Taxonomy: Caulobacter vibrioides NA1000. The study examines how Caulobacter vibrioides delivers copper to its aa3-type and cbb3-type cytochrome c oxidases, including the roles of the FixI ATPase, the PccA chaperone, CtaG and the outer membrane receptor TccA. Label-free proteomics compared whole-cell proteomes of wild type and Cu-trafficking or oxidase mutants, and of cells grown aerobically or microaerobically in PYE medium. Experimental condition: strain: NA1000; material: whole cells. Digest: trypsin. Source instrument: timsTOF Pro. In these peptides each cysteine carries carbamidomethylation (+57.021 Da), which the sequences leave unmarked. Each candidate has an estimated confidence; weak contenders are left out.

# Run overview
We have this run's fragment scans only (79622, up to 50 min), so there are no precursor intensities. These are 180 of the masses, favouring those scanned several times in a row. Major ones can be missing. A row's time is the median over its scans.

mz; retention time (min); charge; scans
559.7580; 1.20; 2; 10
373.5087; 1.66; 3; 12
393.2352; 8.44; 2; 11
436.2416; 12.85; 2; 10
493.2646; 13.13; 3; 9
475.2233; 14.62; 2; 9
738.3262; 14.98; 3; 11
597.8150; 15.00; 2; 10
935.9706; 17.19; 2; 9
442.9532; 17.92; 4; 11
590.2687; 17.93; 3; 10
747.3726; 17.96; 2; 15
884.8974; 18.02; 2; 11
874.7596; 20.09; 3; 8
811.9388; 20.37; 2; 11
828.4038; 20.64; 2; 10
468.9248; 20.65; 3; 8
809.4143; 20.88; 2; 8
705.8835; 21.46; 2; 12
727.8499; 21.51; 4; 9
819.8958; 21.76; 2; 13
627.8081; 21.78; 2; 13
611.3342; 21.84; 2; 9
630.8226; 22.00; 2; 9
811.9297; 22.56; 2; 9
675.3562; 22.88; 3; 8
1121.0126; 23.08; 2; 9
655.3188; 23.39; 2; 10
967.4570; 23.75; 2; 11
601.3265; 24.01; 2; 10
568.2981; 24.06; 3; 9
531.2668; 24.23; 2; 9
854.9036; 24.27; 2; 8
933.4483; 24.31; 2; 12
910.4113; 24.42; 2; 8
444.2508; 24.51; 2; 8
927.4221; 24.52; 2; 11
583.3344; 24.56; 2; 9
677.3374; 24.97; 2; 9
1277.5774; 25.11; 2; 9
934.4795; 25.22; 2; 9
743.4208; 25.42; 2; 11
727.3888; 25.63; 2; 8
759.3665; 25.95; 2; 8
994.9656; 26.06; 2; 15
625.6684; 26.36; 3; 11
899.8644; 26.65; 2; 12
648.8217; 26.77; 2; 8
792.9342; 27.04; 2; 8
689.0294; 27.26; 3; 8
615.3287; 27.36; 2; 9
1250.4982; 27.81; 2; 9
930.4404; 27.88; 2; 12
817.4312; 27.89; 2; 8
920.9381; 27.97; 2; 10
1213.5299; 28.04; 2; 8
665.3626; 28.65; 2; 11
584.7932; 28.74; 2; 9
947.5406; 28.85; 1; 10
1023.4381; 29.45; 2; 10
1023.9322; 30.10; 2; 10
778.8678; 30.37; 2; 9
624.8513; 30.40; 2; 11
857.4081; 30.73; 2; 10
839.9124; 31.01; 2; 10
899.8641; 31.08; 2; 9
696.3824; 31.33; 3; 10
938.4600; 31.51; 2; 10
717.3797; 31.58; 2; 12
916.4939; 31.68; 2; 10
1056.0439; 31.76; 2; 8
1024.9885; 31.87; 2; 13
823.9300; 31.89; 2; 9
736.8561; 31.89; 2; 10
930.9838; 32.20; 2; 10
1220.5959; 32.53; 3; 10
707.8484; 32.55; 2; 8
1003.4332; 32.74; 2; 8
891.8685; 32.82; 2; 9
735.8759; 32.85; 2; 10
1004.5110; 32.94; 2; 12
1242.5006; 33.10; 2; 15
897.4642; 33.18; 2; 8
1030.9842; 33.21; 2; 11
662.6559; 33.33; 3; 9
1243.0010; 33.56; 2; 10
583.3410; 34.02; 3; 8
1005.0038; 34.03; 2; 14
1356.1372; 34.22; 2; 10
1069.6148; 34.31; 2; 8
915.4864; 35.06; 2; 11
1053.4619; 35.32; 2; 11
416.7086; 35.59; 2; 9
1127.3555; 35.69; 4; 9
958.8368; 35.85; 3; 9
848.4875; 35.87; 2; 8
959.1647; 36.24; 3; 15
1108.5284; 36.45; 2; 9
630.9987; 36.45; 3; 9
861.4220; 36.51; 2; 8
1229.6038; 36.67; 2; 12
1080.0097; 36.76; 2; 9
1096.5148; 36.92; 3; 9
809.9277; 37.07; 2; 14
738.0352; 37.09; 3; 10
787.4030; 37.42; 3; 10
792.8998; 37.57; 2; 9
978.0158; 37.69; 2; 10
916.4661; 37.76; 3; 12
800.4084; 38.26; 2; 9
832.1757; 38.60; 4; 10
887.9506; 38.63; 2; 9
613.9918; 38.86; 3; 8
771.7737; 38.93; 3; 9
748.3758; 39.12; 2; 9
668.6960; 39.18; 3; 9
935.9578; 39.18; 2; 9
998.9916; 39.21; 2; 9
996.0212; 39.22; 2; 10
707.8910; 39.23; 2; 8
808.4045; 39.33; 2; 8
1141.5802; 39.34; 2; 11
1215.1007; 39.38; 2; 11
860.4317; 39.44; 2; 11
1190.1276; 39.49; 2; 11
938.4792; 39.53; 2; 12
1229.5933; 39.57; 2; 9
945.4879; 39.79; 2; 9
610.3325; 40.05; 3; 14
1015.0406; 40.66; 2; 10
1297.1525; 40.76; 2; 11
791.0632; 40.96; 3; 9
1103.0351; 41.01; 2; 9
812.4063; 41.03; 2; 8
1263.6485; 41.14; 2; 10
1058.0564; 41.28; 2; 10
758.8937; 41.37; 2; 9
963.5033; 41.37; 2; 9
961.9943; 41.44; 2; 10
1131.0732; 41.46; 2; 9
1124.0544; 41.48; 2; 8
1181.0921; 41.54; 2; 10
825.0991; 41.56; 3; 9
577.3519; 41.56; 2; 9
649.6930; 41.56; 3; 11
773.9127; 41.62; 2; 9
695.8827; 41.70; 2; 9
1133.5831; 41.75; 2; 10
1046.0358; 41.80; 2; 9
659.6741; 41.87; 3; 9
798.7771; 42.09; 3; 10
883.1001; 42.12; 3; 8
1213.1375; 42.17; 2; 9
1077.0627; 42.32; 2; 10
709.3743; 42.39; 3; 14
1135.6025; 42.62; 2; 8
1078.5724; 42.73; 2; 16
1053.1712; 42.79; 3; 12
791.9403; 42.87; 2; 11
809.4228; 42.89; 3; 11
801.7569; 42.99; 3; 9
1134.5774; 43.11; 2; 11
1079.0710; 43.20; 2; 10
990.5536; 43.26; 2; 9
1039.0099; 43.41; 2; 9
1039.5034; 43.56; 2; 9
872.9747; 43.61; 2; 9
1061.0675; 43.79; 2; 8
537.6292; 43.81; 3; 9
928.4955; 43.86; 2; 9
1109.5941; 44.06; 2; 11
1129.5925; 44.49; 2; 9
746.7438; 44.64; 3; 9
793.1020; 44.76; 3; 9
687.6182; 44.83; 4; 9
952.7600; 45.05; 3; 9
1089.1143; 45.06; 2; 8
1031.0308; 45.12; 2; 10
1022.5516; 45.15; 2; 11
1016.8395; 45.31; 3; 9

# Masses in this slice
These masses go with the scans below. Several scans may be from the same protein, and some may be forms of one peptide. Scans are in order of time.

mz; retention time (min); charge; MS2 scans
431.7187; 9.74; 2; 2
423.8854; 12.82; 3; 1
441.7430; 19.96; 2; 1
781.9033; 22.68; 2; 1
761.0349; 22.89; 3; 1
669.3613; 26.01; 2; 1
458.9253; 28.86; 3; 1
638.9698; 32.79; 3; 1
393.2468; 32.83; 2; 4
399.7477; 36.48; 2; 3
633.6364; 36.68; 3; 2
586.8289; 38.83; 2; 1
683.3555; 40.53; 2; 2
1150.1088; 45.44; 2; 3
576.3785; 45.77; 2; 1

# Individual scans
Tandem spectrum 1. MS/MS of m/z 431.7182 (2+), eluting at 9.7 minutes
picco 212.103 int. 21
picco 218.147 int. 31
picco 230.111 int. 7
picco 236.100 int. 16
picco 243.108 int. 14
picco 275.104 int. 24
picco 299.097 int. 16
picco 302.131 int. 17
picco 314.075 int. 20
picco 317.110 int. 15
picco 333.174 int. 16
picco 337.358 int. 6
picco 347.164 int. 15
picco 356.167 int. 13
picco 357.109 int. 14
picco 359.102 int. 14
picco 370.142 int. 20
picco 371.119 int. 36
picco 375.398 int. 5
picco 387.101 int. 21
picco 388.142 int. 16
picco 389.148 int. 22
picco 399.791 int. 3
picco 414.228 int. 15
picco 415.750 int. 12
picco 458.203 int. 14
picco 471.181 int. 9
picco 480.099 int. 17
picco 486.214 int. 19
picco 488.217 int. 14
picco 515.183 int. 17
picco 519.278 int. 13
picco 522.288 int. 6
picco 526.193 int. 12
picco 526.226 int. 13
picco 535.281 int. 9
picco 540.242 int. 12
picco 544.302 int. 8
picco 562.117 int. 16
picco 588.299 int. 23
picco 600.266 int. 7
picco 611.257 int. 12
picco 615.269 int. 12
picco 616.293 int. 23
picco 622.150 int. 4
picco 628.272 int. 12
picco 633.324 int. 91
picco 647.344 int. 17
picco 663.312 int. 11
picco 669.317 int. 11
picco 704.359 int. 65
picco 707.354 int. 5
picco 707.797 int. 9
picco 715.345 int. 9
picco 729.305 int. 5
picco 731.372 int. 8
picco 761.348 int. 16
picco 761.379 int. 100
Fragment assignments:
y(2) 218.147
y(5) 519.278
y(6) 633.324
y(7) 704.359
y(8) 761.379
b(3) 230.111
y(4)-H2O 414.228
y(6)-NH3 616.293
b(3)-H2O 212.103
internal-GAN 243.108
internal-NSD-H2O 299.097
internal-NSD 317.110
Shortlist:
* TGANSDVAK, probability 0.99
From: Molybdate-binding protein (CCNA_00331, A0A0H3C4A9)

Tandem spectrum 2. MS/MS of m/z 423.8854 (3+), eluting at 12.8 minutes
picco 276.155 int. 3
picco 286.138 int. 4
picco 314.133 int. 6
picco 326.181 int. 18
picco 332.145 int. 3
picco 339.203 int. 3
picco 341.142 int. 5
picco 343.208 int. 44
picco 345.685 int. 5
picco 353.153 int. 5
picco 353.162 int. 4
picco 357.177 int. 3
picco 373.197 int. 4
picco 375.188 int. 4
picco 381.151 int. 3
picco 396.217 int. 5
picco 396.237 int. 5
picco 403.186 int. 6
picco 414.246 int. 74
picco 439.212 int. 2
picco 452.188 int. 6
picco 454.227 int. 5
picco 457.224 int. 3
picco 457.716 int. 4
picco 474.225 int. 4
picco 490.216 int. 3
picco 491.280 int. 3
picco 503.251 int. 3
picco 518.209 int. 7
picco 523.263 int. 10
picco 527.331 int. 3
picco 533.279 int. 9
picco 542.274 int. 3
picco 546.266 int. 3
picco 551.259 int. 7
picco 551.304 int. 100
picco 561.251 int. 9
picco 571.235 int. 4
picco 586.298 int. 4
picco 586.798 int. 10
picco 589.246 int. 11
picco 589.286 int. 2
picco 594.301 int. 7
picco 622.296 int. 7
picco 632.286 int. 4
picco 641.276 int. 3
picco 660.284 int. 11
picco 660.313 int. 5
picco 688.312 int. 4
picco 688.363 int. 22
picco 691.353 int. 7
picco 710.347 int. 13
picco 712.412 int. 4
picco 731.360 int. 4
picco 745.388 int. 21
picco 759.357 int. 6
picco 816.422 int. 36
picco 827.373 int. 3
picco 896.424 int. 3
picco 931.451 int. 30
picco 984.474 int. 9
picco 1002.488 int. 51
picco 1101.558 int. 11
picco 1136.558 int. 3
Fragment assignments:
y(3) 343.208
y(4) 414.246
y(5) 551.304
y(5)++ 276.155
y(6) 688.363
y(7) 745.388
y(7)++ 373.197
y(8) 816.422
y(9) 931.451
y(10) 1002.488
y(11) 1101.558
y(12)++ 586.798
b(4) 339.203
b(5) 454.227
y(3)-NH3 326.181
y(4)-H2O 396.237
y(9)-H2O++ 457.224
y(9)-NH3++ 457.716
y(10)-H2O 984.474
y(11)-H2O++ 542.274
internal-VAD 286.138
internal-GHH 332.145
internal-AVAD 357.177
internal-DAGH 381.151
internal-AGHH 403.186
Shortlist:
* PAVADAGHHAPAR, probability 0.99
From: Chemoreceptor McpA (mcpA, Q00986)

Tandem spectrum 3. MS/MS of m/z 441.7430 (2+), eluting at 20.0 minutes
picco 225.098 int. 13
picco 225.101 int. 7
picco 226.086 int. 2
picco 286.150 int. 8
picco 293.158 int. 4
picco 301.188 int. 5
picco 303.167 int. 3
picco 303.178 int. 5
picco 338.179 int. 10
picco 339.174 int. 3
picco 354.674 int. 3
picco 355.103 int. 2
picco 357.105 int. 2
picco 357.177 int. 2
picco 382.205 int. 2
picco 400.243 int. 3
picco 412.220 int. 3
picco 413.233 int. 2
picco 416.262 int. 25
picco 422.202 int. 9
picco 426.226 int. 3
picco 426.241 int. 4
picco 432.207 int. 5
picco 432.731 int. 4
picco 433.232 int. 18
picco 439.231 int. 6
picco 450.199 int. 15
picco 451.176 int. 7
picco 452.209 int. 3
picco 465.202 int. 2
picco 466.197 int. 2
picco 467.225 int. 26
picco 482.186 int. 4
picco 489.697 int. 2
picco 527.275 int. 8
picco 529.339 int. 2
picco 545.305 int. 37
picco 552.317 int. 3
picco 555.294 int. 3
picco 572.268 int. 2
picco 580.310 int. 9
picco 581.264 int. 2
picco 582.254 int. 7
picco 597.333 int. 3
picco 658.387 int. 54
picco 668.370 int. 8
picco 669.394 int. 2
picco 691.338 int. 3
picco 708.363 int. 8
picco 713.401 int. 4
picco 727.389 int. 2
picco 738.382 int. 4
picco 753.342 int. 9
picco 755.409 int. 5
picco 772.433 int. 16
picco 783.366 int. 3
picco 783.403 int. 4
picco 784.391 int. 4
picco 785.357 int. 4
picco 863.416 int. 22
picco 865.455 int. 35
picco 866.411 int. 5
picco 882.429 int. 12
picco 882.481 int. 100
Fragment assignments: -
Shortlist: unidentified

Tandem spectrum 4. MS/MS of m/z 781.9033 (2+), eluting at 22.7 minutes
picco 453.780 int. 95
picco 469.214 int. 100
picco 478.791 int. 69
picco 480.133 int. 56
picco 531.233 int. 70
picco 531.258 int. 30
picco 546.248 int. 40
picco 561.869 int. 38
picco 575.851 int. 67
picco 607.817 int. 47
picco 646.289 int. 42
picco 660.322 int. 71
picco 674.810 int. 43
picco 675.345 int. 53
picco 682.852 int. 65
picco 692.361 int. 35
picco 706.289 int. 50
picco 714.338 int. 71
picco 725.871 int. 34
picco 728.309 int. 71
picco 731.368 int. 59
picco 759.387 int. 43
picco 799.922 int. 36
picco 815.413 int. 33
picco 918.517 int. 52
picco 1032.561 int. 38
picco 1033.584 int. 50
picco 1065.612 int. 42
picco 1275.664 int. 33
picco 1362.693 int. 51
Fragment assignments:
y(7) 692.361
y(9) 918.517
y(10) 1032.561
y(12) 1275.664
y(13) 1362.693
b(5) 531.233
Shortlist:
* LSSNENILGSSDKAK, probability 0.90
From: Histidinol-phosphate aminotransferase 1 (hisC1, Q9A671)

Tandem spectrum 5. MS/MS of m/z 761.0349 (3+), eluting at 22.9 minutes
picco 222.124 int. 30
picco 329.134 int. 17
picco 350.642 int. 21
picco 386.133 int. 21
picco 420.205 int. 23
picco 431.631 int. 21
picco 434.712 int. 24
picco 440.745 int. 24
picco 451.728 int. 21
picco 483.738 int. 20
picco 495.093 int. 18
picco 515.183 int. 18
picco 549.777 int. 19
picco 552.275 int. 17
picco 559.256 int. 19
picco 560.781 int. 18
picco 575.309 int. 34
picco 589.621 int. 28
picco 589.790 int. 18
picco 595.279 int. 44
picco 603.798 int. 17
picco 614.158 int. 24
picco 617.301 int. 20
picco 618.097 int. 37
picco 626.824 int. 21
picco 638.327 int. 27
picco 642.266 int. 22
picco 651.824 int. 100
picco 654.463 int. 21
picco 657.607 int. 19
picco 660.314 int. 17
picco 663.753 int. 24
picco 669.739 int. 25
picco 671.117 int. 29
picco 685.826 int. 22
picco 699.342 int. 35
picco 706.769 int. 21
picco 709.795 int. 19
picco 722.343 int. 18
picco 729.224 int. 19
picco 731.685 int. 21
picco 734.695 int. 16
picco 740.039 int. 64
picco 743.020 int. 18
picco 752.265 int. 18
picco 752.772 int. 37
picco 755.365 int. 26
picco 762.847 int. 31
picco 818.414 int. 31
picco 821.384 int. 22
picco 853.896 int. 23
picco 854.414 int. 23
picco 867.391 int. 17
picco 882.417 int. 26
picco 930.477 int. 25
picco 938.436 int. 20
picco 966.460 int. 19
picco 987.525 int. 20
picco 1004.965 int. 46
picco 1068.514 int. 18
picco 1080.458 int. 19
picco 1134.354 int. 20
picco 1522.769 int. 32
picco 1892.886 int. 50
Fragment assignments:
y(5) 575.309
y(6) 722.343
y(11)++ 589.790
b(9) 867.391
b(10) 966.460
b(10)++ 483.738
b(11)++ 552.275
b(13)++ 651.824
b(17)++ 853.896
b(18)++ 882.417
b(19) 1892.886
y(13)-NH3++ 699.342
b(19)-NH3++ 938.436
parent-NH3+++ 755.365
Shortlist:
* GEATHSGQVVHQAVSAM(ox)GEIEK, probability 0.90
From: Chemoreceptor McpA (mcpA, Q00986)

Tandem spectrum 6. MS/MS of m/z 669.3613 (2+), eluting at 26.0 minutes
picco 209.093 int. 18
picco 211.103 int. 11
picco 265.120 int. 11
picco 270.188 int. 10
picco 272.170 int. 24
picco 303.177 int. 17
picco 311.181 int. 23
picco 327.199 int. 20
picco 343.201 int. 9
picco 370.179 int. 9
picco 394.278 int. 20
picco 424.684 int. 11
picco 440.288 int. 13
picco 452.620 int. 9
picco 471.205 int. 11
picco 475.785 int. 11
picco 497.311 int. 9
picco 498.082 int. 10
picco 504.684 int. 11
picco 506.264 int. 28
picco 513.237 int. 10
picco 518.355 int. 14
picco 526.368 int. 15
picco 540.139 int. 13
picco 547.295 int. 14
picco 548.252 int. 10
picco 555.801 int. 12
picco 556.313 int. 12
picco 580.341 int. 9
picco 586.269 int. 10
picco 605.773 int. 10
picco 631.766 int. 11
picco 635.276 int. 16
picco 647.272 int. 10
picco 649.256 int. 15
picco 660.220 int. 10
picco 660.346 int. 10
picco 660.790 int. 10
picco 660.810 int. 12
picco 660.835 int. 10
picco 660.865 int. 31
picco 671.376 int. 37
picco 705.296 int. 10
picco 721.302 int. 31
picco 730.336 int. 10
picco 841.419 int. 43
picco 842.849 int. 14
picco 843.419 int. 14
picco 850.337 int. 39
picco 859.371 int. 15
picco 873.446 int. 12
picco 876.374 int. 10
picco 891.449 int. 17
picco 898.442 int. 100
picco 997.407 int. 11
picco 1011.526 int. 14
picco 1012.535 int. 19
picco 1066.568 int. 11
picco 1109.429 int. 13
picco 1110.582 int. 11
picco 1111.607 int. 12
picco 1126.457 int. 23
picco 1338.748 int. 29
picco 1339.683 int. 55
Fragment assignments:
y(2) 303.177
y(8) 841.419
y(9) 898.442
y(10) 1011.526
y(10)++ 506.264
y(11) 1110.582
y(11)++ 555.801
b(3) 327.199
b(4) 440.288
b(5) 497.311
y(11)-NH3++ 547.295
Shortlist:
* QVVLGPGTPADQR, probability 0.90
From: FecR family protein (CCNA_02791, A0A0H3CBH1)

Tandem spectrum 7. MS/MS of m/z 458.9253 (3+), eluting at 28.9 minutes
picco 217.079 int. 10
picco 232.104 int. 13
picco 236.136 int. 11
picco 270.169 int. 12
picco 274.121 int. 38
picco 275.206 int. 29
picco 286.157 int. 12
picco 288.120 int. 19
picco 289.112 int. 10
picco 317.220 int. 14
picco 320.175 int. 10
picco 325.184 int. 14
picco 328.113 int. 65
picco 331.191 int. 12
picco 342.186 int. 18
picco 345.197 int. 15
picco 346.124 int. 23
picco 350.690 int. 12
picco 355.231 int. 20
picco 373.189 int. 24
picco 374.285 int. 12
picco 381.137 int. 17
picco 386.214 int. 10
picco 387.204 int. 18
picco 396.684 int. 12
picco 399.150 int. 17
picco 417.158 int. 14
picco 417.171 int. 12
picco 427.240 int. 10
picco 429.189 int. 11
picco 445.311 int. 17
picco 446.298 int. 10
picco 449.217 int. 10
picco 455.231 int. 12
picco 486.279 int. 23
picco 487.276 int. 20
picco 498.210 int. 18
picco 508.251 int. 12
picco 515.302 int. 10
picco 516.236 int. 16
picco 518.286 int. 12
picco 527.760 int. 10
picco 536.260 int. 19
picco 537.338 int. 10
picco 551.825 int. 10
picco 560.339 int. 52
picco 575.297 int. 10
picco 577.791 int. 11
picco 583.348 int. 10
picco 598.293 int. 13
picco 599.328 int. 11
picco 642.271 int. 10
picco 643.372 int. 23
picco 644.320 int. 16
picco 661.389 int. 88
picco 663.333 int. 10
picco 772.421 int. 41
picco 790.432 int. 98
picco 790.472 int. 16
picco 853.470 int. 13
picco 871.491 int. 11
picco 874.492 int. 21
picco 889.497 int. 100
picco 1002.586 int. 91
Fragment assignments:
y(2) 275.206
y(4) 445.311
y(5) 560.339
y(6) 661.389
y(6)++ 331.191
y(7) 790.432
y(8) 889.497
y(9) 1002.586
b(3) 274.121
b(4) 373.189
b(5) 486.279
y(6)-H2O 643.372
y(7)-H2O 772.421
y(7)-NH3++ 387.204
y(8)-H2O 871.491
a(4) 345.197
internal-TDA 288.120
internal-ETD-H2O 328.113
internal-ETD 346.124
internal-AAVL 355.231
internal-ETDA 417.158
Shortlist:
* MAAVLVETDAVKK, probability 0.99
From: Chemoreceptor McpA (mcpA, Q00986)

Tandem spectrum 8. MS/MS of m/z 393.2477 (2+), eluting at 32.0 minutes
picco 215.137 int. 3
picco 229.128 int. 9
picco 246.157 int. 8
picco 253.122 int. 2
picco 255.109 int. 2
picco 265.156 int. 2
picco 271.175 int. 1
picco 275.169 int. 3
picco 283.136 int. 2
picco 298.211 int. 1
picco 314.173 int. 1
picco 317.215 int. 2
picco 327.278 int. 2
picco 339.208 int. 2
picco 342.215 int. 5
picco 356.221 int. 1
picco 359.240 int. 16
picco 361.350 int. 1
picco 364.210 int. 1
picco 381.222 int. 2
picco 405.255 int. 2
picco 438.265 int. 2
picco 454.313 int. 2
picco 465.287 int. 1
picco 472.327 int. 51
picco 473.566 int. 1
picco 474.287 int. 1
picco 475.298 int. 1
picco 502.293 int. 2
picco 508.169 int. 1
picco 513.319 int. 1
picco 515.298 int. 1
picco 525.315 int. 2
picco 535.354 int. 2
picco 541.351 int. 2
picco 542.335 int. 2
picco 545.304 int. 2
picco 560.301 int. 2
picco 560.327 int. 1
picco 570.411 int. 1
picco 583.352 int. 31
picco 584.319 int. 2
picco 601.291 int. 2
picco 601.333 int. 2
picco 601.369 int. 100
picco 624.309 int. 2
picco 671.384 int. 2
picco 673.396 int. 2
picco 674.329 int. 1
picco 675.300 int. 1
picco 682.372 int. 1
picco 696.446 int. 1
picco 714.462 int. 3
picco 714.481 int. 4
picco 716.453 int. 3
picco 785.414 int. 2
Fragment assignments:
y(2) 246.157
y(3) 359.240
y(4) 472.327
y(5) 601.369
y(6) 714.462
b(3) 314.173
y(2)-NH3 229.128
y(3)-NH3 342.215
y(4)-H2O 454.313
y(5)-H2O 583.352
y(6)-H2O 696.446
internal-LEI 356.221
Shortlist:
* ALEILAR, probability 0.95
From: Octaprenyl diphosphate synthase (CCNA_02198, A0A0H3C986)

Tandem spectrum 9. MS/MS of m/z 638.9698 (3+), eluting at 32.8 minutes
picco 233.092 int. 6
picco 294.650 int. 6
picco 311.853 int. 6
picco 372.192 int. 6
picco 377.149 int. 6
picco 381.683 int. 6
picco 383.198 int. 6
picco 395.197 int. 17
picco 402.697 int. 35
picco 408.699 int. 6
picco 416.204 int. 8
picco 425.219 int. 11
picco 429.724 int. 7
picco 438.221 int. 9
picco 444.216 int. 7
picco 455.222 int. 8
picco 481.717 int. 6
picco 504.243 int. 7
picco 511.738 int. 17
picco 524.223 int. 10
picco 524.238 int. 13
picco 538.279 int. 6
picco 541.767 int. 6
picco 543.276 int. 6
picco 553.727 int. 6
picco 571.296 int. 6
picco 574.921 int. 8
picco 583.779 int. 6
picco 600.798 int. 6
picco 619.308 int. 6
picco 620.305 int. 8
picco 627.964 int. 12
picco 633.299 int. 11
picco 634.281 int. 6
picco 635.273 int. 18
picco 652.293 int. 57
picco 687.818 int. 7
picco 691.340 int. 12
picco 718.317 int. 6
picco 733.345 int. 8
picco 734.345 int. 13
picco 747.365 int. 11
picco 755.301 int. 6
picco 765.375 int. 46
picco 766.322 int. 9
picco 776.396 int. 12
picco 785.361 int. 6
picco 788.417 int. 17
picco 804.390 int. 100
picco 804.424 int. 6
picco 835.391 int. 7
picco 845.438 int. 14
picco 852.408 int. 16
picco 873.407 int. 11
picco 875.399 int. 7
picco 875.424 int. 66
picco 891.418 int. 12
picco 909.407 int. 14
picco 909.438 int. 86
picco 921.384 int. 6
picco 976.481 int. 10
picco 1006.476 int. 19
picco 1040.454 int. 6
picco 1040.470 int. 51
Fragment assignments:
y(3) 395.197
y(4) 524.238
y(5) 652.293
y(6) 765.375
y(6)++ 383.198
y(7) 852.408
y(8) 909.438
y(8)++ 455.222
y(9) 1040.470
b(5) 619.308
b(6) 733.345
b(7) 804.390
b(7)++ 402.697
b(8) 875.424
b(8)++ 438.221
b(9) 1006.476
y(5)-H2O 634.281
y(5)-NH3 635.273
y(6)-H2O 747.365
y(7)-CH4SO 788.417
y(7)-NH3 835.391
y(8)-CH4SO 845.438
y(8)-H2O 891.418
y(9)-CH4SO 976.481
y(9)-H2O++ 511.738
b(13)-NH3++ 687.818
a(7) 776.396
parent-NH3+++ 633.299
Shortlist:
* LKDDFNAAMGSLQETM(ox)K, probability 0.99
From: Chemoreceptor McpA (mcpA, Q00986)

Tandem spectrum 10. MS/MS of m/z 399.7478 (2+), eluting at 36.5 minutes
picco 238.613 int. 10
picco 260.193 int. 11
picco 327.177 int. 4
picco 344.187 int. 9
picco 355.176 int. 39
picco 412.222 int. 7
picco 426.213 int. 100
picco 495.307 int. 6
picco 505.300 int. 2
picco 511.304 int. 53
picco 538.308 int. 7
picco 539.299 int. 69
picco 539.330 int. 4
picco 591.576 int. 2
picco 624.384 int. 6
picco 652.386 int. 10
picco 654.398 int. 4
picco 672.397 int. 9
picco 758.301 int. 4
Fragment assignments: -
Shortlist: not identified

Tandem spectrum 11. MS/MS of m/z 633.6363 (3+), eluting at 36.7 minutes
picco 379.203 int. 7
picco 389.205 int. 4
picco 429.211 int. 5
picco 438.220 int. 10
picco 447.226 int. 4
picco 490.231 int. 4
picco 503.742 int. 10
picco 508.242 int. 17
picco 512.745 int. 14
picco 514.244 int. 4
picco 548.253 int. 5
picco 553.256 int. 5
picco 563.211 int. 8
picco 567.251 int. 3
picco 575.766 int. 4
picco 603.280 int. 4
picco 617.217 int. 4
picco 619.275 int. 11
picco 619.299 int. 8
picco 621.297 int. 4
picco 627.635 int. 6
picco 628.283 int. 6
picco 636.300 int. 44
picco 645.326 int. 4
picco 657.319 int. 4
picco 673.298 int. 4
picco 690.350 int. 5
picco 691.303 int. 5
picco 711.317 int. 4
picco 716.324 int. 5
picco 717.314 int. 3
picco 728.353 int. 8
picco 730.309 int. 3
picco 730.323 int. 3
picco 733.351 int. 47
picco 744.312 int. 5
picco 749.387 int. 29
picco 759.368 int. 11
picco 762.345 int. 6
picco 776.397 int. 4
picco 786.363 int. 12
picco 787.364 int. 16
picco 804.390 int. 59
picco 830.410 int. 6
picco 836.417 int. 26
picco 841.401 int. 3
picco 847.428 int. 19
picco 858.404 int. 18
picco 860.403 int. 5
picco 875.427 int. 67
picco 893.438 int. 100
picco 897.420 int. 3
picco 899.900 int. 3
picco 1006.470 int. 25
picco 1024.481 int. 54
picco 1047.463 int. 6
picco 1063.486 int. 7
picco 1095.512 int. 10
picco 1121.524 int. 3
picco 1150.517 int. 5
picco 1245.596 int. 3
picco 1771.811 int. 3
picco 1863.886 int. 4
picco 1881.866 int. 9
Against scan 9, the neutral mass is about 16.00 Da lighter. Shared peaks include scan 9's b(5), b(6), b(7), b(8), b(8)++ and b(9). Moved by the same mass: that scan's y(3) to 379.203, y(4) to 508.242, y(5) to 636.300, y(6) to 749.387, y(7) to 836.417.
Fragment assignments:
y(3) 379.203
y(4) 508.242
y(5) 636.300
y(6) 749.387
y(7) 836.417
y(8) 893.438
y(8)++ 447.226
y(9) 1024.481
y(9)++ 512.745
y(10) 1095.512
y(10)++ 548.253
b(5) 619.299
b(6) 733.351
b(7) 804.390
b(8) 875.427
b(8)++ 438.220
b(9) 1006.470
b(9)++ 503.742
b(10) 1063.486
b(11) 1150.517
b(11)++ 575.766
y(4)-H2O 490.231
y(5)-NH3 619.275
b(6)-NH3 716.324
b(7)-NH3 787.364
b(8)-NH3 858.404
b(8)-H2O++ 429.211
b(11)-NH3++ 567.251
b(12)-H2O 1245.596
a(7) 776.397
a(8) 847.428
parent-H2O+++ 627.635
Shortlist:
* LKDDFNAAMGSLQETMK, probability 0.99
From: Chemoreceptor McpA (mcpA, Q00986)

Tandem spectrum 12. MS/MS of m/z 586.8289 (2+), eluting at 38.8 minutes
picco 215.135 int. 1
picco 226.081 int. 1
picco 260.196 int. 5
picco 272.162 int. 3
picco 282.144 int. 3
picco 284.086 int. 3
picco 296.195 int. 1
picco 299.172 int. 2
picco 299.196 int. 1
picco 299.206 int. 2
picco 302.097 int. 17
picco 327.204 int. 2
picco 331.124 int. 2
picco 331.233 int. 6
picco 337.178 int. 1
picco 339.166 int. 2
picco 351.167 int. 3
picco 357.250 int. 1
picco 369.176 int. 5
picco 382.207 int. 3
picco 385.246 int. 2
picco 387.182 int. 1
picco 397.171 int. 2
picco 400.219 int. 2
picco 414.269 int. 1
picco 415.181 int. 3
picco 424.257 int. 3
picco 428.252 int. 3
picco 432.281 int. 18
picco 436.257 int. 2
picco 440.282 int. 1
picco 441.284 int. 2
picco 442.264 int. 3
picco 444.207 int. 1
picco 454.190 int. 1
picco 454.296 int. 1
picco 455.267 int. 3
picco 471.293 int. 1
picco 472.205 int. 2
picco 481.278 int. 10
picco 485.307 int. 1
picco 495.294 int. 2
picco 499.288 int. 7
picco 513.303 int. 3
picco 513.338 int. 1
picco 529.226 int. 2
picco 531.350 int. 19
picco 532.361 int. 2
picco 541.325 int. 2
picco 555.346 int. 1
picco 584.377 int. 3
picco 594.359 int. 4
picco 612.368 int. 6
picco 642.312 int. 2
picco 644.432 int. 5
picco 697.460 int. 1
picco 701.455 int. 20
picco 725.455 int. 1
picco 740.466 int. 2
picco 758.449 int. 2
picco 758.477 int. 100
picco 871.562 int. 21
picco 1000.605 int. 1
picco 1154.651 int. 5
Fragment assignments:
y(2) 260.196
y(3) 331.233
y(4) 432.281
y(5) 531.350
y(6) 644.432
y(7) 701.455
y(8) 758.477
y(9) 871.562
y(10) 1000.605
b(3) 302.097
b(4) 415.181
b(5) 472.205
b(6) 529.226
b(7) 642.312
y(4)-H2O 414.269
y(5)-H2O 513.338
y(8)-H2O 740.466
b(3)-H2O 284.086
b(4)-H2O 397.171
b(5)-H2O 454.190
a(5) 444.207
internal-VTA 272.162
internal-GGIV 327.204
internal-IVTA 385.246
Shortlist:
* GDELGGIVTALK, probability 0.99
From: Chemoreceptor McpA (mcpA, Q00986)

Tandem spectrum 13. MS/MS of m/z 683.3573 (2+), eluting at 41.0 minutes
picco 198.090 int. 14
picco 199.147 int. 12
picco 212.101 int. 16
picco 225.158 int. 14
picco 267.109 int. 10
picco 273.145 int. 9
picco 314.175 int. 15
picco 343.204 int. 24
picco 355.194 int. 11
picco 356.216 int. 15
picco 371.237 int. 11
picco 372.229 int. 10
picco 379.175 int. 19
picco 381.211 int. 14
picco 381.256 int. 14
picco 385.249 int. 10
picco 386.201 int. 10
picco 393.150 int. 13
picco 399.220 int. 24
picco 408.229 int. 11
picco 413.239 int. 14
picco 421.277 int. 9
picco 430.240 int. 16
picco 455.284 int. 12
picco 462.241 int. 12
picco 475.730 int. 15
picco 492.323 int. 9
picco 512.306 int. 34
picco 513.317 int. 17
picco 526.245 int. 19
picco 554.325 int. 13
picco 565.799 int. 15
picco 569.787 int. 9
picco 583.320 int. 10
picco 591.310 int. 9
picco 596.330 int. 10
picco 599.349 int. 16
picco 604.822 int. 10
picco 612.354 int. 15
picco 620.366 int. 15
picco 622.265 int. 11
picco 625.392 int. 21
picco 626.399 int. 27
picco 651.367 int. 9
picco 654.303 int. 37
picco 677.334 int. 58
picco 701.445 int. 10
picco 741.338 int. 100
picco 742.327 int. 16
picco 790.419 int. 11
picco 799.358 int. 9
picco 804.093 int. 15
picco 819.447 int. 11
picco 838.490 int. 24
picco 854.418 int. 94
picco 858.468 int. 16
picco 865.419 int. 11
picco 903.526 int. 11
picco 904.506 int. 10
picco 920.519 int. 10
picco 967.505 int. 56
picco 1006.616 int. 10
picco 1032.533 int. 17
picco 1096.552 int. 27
Fragment assignments:
y(3) 379.175
y(4) 526.245
y(5) 654.303
y(6) 741.338
y(7) 854.418
y(8) 967.505
y(9) 1096.552
b(4) 399.220
b(5) 512.306
b(6) 625.392
y(6)-CH4SO 677.334
y(7)-CH4SO 790.419
b(4)-H2O 381.211
parent-CH4SO++ 651.367
internal-ELL 356.216
internal-VELL 455.284
Shortlist:
* AVVELLSQFM(ox)GR, probability 0.90
From: Histidinol-phosphate aminotransferase 1 (hisC1, Q9A671)

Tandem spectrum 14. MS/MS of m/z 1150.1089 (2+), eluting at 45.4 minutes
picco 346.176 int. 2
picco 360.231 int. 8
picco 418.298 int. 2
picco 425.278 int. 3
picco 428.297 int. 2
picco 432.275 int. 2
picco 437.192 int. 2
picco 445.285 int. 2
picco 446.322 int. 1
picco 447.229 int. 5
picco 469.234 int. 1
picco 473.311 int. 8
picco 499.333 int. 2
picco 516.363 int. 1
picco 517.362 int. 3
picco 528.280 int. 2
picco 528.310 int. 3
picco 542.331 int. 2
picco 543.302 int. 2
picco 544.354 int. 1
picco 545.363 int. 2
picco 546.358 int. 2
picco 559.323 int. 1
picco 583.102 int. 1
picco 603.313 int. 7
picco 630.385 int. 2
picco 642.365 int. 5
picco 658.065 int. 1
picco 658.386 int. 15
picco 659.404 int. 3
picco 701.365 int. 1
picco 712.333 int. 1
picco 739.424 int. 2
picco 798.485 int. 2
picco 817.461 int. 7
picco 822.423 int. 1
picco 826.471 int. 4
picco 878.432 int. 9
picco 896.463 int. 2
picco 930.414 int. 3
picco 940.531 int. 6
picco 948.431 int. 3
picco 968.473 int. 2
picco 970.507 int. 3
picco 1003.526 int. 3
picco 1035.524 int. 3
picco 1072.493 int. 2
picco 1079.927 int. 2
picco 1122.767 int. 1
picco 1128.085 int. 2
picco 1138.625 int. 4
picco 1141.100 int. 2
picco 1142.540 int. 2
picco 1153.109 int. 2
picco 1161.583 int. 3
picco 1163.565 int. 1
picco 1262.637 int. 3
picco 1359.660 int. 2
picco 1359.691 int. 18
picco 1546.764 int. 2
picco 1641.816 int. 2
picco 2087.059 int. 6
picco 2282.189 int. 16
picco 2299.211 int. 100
Fragment assignments:
y(5) 603.313
y(8) 1003.526
y(10) 1161.583
y(11) 1262.637
y(12) 1359.691
y(15) 1641.816
y(16)++ 878.432
y(18)++ 970.507
y(19) 2087.059
b(3) 360.231
b(4) 473.311
b(5) 544.354
b(6) 658.386
b(8) 826.471
b(9) 940.531
b(11) 1138.625
y(4)-H2O 528.280
y(19)-NH3++ 1035.524
a(8) 798.485
parent-H2O++ 1141.100
parent 2299.211
Shortlist:
* LVFIANPANPTGTWLTGEEIR, probability 0.99
From: Histidinol-phosphate aminotransferase 1 (hisC1, Q9A671)

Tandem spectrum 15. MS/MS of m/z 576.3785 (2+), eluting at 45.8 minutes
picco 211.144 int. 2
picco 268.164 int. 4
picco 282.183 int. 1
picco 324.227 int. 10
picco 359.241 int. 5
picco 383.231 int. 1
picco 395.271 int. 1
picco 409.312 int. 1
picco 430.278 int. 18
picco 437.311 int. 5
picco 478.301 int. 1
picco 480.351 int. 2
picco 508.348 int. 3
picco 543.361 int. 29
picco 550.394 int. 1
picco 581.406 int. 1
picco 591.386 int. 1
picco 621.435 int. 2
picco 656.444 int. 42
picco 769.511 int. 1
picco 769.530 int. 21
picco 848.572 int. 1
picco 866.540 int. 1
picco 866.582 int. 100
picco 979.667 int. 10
Fragment assignments:
y(3) 359.241
y(4) 430.278
y(5) 543.361
y(6) 656.444
y(7) 769.530
y(8) 866.582
y(9) 979.667
b(4) 383.231
b(3)-H2O 268.164
b(5)-H2O 478.301
b(6)-H2O 591.386
internal-LP 211.144
internal-LPL 324.227
internal-LPLL 437.311
internal-PLLLA 508.348
internal-PLLLAI 621.435
Shortlist:
* ATLPLLLAIAR, probability 0.99
From: Octaprenyl diphosphate synthase (CCNA_02198, A0A0H3C986)

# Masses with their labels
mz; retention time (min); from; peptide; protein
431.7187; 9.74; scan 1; TGANSDVAK; Molybdate-binding protein (A0A0H3C4A9)
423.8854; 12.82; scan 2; PAVADAGHHAPAR; mcpA
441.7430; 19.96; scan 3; unknown; -
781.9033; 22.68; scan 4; LSSNENILGSSDKAK; hisC1
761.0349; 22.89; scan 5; GEATHSGQVVHQAVSAM(ox)GEIEK; mcpA
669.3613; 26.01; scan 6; QVVLGPGTPADQR; FecR family protein (A0A0H3CBH1)
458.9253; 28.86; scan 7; MAAVLVETDAVKK; mcpA
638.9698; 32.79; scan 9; LKDDFNAAMGSLQETM(ox)K; mcpA
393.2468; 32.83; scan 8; ALEILAR; Octaprenyl diphosphate synthase (A0A0H3C986)
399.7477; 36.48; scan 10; unknown; -
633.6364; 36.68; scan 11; LKDDFNAAMGSLQETMK; mcpA
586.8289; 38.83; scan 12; GDELGGIVTALK; mcpA
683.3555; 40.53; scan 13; AVVELLSQFM(ox)GR; hisC1
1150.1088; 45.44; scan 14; LVFIANPANPTGTWLTGEEIR; hisC1
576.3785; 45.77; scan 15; ATLPLLLAIAR; Octaprenyl diphosphate synthase (A0A0H3C986)

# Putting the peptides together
- Scans 2, 5, 7, 9, 11 and 12: 5 peptides of Chemoreceptor McpA (mcpA, Q00986). These scans cover residues 92-104, 247-258, 333-349, 416-437 and 608-620 of its 657 residues.
- Scans 4, 13 and 14: 3 peptides of Histidinol-phosphate aminotransferase 1 (hisC1, Q9A671). These scans cover residues 28-42, 148-168 and 348-359 of its 359 residues.
- Scans 8 and 15: 2 peptides of Octaprenyl diphosphate synthase (CCNA_02198, A0A0H3C986). These scans cover residues 143-149 and 248-258 of its 336 residues.